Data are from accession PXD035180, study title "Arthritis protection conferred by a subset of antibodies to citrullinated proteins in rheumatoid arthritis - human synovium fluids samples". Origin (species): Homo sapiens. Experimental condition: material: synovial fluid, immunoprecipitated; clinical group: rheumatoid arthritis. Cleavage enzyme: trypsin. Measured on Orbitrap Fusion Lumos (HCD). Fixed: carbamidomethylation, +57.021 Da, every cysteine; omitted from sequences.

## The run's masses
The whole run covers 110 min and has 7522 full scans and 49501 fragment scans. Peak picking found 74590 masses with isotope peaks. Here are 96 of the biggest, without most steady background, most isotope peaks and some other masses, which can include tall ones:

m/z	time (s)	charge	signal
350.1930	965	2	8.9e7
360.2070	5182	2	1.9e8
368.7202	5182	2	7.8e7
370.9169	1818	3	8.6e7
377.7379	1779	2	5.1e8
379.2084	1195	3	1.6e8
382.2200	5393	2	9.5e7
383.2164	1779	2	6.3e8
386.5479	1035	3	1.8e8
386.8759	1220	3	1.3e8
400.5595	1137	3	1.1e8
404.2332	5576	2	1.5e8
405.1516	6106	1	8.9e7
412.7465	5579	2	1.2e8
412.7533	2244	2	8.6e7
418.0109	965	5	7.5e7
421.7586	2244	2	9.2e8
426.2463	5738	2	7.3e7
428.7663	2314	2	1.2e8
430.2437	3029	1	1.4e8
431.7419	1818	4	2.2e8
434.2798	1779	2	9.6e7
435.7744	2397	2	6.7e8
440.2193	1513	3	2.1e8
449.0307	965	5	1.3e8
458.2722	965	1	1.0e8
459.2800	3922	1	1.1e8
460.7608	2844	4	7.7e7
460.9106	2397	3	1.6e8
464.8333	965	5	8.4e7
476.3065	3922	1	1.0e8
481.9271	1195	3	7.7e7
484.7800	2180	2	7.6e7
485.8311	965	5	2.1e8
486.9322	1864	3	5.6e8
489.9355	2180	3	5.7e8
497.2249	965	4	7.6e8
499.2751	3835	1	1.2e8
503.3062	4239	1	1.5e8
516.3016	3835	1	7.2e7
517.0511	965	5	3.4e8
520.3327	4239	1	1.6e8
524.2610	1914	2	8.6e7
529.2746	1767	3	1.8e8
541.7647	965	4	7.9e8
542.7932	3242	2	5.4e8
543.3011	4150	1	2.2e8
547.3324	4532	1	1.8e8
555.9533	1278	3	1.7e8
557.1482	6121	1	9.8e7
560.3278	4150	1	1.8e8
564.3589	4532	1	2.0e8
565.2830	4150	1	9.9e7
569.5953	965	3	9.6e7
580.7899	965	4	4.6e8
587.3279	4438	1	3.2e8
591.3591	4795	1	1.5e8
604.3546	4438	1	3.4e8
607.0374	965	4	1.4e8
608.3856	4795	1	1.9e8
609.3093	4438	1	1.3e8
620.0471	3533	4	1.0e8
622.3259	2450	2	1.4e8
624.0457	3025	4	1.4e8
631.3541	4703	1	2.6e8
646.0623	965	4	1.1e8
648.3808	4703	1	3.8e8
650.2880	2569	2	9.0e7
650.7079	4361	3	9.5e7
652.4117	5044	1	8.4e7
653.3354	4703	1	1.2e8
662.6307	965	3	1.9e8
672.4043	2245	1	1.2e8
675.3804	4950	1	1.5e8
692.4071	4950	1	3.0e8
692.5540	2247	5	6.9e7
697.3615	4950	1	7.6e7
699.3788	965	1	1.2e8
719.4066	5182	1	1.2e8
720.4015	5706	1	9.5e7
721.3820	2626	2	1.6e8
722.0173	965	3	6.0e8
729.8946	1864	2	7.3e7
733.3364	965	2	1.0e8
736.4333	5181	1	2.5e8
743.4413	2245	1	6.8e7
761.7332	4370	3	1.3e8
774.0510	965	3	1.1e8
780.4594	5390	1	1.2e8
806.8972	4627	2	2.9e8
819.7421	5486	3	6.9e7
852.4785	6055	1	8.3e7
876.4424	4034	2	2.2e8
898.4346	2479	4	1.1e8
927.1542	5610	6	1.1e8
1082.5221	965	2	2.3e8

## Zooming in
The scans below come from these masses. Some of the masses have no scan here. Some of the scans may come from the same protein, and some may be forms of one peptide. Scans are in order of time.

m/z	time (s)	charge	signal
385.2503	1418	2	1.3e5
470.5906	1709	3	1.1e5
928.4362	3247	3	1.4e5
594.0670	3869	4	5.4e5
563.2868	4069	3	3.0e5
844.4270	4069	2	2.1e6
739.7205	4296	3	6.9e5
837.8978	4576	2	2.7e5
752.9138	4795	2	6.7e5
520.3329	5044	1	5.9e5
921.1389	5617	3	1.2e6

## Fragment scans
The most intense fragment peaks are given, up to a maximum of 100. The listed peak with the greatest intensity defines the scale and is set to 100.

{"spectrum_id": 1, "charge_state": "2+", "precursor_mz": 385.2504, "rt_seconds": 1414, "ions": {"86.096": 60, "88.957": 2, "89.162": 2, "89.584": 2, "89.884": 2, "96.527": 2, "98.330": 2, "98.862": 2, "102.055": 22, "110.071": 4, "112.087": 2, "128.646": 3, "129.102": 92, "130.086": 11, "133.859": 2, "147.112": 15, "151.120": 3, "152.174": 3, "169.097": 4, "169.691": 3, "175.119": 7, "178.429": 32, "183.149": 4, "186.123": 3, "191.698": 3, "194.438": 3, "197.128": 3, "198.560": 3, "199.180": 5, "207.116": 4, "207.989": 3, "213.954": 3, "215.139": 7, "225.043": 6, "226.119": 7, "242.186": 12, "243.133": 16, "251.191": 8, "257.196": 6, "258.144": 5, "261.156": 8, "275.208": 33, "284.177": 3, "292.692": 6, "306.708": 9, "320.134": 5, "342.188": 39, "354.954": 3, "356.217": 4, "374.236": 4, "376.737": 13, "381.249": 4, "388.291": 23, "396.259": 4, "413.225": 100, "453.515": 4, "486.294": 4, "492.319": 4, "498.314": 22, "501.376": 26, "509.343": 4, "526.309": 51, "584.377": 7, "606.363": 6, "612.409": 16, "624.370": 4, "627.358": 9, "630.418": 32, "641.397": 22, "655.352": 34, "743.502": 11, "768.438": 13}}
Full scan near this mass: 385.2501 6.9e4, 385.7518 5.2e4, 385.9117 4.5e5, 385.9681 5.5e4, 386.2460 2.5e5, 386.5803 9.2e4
Best match: KGPLLNK
Match confidence: tentative
Protein: Complement C3 (C3, P01024), if the peptide is right
Fragment matches: 129.102 y1-H2O, 86.096 imm L/I, 641.397 y6, 147.112 y1, 376.737 precursor-NH3++, 130.086 y1-NH3, 261.156 y2, 584.377 y5, 606.363 b6-NH3, 292.692 y5++, 169.097 b2-NH3, 509.343 b5, 396.259 b4, 374.236 y3, 492.319 b5-NH3, 624.370 y6-NH3, 284.177 y5-NH3++, 186.123 b2

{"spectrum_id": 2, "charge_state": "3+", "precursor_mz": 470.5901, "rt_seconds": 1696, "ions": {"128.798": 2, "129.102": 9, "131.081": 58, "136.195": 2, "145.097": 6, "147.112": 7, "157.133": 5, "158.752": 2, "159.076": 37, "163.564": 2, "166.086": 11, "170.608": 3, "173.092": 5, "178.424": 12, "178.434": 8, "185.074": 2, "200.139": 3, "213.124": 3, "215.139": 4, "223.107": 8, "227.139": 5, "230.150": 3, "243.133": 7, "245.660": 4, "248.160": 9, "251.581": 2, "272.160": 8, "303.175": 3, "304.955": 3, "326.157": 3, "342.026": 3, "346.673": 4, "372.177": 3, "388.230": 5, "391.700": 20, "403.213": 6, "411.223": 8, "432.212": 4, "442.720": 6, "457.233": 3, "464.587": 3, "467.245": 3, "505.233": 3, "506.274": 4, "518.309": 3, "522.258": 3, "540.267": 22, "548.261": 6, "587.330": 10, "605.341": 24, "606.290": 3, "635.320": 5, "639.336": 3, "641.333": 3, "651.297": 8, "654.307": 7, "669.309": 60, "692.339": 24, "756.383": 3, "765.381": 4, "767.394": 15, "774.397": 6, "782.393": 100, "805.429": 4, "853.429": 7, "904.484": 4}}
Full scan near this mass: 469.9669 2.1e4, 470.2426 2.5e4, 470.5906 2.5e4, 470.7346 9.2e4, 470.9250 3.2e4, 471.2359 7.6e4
Best match: TRFISLGEACKK
Match confidence: confident
Protein: Complement C3 (C3, P01024)
Fragment matches: 605.341 b5, 692.339 y6, 587.330 b5-H2O, 129.102 y1-H2O, 147.112 y1, 403.213 y7++, 388.230 b7++, 635.320 y5, 904.484 b8, 506.274 y4, 346.673 y6++, 805.429 y7, 303.175 b5++, 464.587 precursor-H2O+++, 518.309 b4

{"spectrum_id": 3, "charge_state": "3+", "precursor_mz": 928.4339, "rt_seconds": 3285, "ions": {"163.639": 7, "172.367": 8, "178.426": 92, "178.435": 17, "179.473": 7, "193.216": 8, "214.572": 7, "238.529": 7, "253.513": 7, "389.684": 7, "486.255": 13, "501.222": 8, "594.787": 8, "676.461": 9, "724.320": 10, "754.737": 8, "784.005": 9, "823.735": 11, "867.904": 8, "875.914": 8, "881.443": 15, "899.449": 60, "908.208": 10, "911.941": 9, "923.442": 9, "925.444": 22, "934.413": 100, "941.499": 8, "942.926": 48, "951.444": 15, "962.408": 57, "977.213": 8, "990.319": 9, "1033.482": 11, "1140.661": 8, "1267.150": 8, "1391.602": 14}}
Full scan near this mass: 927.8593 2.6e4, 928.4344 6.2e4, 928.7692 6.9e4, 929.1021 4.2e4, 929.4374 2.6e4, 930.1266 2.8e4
Best match: EGVQKEDIPPADLS[Formyl]DQVPDTESETR
Match confidence: doubtful
Protein: Complement C3 (C3, P01024), if the peptide is right
Fragment matches: 934.413 y8, 899.449 b8, 942.926 y17++, 925.444 b17++, 881.443 b8-H2O, 1391.602 y12, 486.255 int(KEDI), 1033.482 y9, 875.914 b16++

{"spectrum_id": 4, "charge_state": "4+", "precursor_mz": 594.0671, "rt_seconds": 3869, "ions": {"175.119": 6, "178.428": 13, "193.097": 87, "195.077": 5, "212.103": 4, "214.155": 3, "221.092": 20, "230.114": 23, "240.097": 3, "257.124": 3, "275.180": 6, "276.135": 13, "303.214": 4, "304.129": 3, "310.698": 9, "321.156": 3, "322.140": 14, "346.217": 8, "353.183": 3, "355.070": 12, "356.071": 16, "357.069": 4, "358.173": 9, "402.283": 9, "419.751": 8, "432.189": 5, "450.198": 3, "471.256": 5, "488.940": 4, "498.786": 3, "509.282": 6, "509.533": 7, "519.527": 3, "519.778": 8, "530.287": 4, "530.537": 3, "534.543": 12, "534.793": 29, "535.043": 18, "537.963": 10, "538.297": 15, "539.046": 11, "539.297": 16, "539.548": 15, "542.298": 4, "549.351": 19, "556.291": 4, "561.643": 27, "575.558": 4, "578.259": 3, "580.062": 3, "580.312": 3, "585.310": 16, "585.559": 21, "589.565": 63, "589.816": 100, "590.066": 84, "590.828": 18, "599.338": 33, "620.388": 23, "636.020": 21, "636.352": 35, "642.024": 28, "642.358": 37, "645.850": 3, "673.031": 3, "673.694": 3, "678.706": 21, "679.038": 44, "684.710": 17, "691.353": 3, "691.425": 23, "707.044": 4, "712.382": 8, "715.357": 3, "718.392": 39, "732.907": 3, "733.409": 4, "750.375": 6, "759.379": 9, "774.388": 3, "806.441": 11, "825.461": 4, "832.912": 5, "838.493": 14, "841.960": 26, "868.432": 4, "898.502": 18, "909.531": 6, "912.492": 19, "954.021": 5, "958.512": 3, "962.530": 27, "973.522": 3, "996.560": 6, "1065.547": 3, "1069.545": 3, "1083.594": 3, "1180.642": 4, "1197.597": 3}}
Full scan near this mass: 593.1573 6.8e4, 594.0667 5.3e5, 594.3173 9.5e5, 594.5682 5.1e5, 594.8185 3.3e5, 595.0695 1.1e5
Best match: GYTQQLAFRQPSSAFAAFVKR
Match confidence: confident
Protein: Complement C3 (C3, P01024)
Fragment matches: 589.816 precursor-NH3++++, 193.097 a2, 590.066 precursor-NH3++++ isotope, 589.565 precursor-H2O++++, 718.392 y19+++, 642.358 y17+++ isotope, 599.338 y16+++, 642.024 y17+++, 962.530 y17++, 561.643 y15+++, 841.960 y15++, 691.425 y6, 620.388 y5, 230.114 int(TQ), 221.092 b2, 549.351 y4, 590.828 y11++, 898.502 y16++, 684.710 y18+++, 539.297 y19++++ isotope, 538.297 y14+++ isotope, 539.548 y19++++ 2nd isotope, 322.140 b3, 838.493 y7, 539.046 y19++++, 806.441 y14++, 537.963 y14+++, 759.379 b14-H2O++, 310.698 y5++, 402.283 y3, 358.173 int(TQQ), 419.751 y7++, 346.217 y6++, 996.560 y9, 175.119 y1, 275.180 y4++, 909.531 y8, 471.256 int(TQQL), 432.189 b4-H2O, 954.021 y17-NH3++, 832.912 b15-H2O++, 733.409 y13++ isotope, 1180.642 y11, 868.432 b16-H2O++, 542.298 y10++, 212.103 int(TQ-H2O), 488.940 y13+++, 303.214 y2, 732.907 y13++, 304.129 b3-H2O, 1083.594 y10, 257.124 int(QQ), 498.786 y9++, 578.259 b5, 645.850 y12-H2O++, 1065.547 b9, 450.198 b4

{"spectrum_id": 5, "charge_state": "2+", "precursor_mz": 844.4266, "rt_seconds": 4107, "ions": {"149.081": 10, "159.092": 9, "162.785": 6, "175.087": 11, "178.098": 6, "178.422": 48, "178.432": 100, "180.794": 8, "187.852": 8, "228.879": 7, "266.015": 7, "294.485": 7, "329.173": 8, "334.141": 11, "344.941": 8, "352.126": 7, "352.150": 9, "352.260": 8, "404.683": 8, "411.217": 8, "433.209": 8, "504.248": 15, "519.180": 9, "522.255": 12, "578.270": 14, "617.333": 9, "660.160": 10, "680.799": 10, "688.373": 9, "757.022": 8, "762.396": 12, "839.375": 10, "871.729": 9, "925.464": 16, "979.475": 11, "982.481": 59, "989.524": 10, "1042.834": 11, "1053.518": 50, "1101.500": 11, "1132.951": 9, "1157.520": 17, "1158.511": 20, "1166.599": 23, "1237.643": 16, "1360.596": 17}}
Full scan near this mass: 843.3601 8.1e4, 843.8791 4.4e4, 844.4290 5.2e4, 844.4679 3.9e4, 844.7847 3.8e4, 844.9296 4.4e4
Best match: SYTVAIAGYALAQM[Oxidation]GR
Match confidence: confident
Protein: Complement C3 (C3, P01024)
Fragment matches: 982.481 y9, 1053.518 y10, 1166.599 y11, 1237.643 y12, 925.464 y8, 504.248 b5-H2O, 578.270 y5, 762.396 y7, 522.255 b5, 334.141 b3-H2O, 979.475 b10-H2O, 989.524 y10-CH4SO, 617.333 b6-H2O, 688.373 b7-H2O, 352.150 b3, 433.209 b4-H2O

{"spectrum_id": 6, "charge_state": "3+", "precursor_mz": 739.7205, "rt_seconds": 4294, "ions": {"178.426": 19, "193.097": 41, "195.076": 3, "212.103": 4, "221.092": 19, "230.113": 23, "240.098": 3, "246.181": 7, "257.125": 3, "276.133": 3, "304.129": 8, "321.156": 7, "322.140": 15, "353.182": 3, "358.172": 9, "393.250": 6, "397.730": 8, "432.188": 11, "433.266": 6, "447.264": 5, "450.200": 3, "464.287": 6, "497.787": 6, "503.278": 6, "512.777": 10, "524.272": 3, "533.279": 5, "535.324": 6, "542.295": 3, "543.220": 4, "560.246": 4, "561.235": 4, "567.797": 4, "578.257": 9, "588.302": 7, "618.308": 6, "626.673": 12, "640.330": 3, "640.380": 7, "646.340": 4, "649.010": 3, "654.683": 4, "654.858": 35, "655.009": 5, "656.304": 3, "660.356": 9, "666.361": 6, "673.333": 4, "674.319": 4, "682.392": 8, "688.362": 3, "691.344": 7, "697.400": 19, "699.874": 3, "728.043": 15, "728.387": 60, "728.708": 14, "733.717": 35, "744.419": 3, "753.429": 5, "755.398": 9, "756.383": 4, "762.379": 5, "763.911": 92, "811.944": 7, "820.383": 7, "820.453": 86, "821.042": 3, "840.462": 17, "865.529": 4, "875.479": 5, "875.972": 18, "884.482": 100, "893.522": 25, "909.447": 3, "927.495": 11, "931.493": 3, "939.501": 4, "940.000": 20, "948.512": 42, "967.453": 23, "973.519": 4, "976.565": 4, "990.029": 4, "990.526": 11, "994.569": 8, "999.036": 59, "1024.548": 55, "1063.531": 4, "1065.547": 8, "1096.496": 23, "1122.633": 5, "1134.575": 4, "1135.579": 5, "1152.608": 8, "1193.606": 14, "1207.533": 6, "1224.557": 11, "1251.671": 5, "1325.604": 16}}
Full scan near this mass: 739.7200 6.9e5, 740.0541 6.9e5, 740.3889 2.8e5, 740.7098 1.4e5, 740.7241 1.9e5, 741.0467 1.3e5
Relative to scan 4, this peptide measures about 156.10 Da lighter. The peaks in common include scan 4's b2, b3, b4, b5 and b9. Moved by the same mass: that scan's y3 to 246.181 (y2 here), y4 to 393.250 (y3 here), y5 to 464.287 (y4 here), y6 to 535.324 (y5 here), y7 to 682.392 (y6 here).
Best match: GYTQQLAFRQPSSAFAAFVK
Match confidence: confident
Protein: Complement C3 (C3, P01024)
Fragment matches: 884.482 y16++, 763.911 y14++, 820.453 y15++, 728.387 y13++, 999.036 y18++, 1024.548 y10, 948.512 y17++, 193.097 a2, 733.717 precursor-H2O+++, 654.858 y12++, 230.113 int(TQ), 940.000 y17-NH3++, 221.092 b2, 875.972 y16-NH3++, 840.462 y8, 322.140 b3, 1193.606 b10, 927.495 y9, 990.526 y18-NH3++, 432.188 b4-H2O, 512.777 y10++, 578.257 b5, 755.398 y14-NH3++, 358.172 int(TQQ), 1152.608 y11, 1065.547 b9, 304.129 b3-H2O, 682.392 y6, 246.181 y2, 588.302 b10-H2O++, 811.944 y15-NH3++, 691.344 b6, 393.250 y3, 535.324 y5, 666.361 y18+++, 464.287 y4, 762.379 b7, 753.429 y7, 533.279 b9++, 1135.579 y11-NH3, 875.479 y16-H2O++, 447.264 y4-NH3, 561.235 b5-NH3, 673.333 b6-H2O, 212.103 int(TQ-H2O), 939.501 y17-H2O++, 560.246 b5-H2O, 990.029 y18-H2O++, 567.797 y11-H2O++, 646.340 y12-NH3++, 674.319 b6-NH3, 909.447 b8, 450.200 b4, 524.272 b9-H2O++, 257.125 int(QQ)

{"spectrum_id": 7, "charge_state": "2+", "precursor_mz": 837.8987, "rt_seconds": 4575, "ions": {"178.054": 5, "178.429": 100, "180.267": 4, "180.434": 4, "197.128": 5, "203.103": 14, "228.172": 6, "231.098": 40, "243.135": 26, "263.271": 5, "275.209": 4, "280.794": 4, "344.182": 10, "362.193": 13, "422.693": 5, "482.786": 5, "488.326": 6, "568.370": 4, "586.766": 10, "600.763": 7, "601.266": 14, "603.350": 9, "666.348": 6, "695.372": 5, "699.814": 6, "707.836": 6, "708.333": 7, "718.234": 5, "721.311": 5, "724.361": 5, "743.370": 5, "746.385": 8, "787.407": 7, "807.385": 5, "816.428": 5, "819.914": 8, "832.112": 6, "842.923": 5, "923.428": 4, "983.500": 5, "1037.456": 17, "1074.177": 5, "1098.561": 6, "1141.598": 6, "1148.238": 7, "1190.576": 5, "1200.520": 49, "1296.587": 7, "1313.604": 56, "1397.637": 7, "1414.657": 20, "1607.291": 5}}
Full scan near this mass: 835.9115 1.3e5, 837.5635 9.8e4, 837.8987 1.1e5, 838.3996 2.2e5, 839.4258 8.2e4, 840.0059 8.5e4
Best match: KVFLDCCNYITEL
Match confidence: confident
Protein: Complement C3 (C3, P01024)
Fragment matches: 1313.604 b10, 1200.520 b9, 231.098 int(TE), 243.135 y2-H2O, 1414.657 b11, 1037.456 b8, 203.103 int(TE-CO), 362.193 y3, 344.182 y3-H2O, 603.350 b5, 600.763 b9++, 1296.587 b10-NH3, 708.333 b11++ isotope, 1397.637 b11-NH3, 488.326 b4, 707.836 b11++, 228.172 b2

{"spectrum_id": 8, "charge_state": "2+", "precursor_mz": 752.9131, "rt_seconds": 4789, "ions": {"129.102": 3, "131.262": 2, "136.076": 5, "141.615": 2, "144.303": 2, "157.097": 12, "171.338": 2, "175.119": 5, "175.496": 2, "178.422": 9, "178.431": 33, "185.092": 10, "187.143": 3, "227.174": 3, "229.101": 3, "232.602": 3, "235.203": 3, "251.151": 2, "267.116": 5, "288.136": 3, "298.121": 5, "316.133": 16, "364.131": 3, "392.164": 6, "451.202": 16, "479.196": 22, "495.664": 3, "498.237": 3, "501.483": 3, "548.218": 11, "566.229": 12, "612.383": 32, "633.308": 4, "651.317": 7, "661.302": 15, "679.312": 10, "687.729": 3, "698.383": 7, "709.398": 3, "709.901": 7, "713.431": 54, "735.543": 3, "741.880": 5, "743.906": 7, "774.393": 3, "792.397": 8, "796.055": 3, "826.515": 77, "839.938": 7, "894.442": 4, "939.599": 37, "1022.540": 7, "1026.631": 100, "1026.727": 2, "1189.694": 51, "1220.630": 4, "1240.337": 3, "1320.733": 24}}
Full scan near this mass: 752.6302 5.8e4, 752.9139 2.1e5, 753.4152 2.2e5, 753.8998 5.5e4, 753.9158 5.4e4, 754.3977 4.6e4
Best match: SPMYSIITPNILR
Match confidence: confident
Protein: Complement C3 (C3, P01024)
Fragment matches: 1026.631 y9, 826.515 y7, 713.431 y6, 1189.694 y10, 939.599 y8, 612.383 y5, 1320.733 y11, 479.196 b4, 451.202 a4, 316.133 b3, 661.302 b6-H2O, 566.229 b5, 157.097 a2, 548.218 b5-H2O, 185.092 b2, 679.312 b6, 792.397 b7, 651.317 a6, 743.906 precursor-H2O++, 392.164 int(PMY), 298.121 b3-H2O, 136.076 imm Y, 175.119 y1, 709.398 y12++, 774.393 b7-H2O, 227.174 int(II), 229.101 int(PM), 288.136 a3

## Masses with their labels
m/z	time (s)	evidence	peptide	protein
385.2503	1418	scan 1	KGPLLNK (uncertain)	C3, if the peptide is right
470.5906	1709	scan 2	TRFISLGEACKK	C3
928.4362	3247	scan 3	EGVQKEDIPPADLS[Formyl]DQVPDTESETR (only a guess)	C3, if the peptide is right
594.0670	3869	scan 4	GYTQQLAFRQPSSAFAAFVKR	C3
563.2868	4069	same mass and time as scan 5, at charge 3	SYTVAIAGYALAQM[Oxidation]GR	C3
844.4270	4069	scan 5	SYTVAIAGYALAQM[Oxidation]GR	C3
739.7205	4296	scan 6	GYTQQLAFRQPSSAFAAFVK	C3
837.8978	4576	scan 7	KVFLDCCNYITEL	C3
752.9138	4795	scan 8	SPMYSIITPNILR	C3
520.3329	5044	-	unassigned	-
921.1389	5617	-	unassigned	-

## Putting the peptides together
- Scans 2, 4, 5, 6, 7 and 8: 6 peptides of Complement C3 (C3, P01024). These scans cover residues 23-35, 711-734, 1052-1072 and 1186-1201 of its 1663 residues. Scans 1 and 3 may belong here too.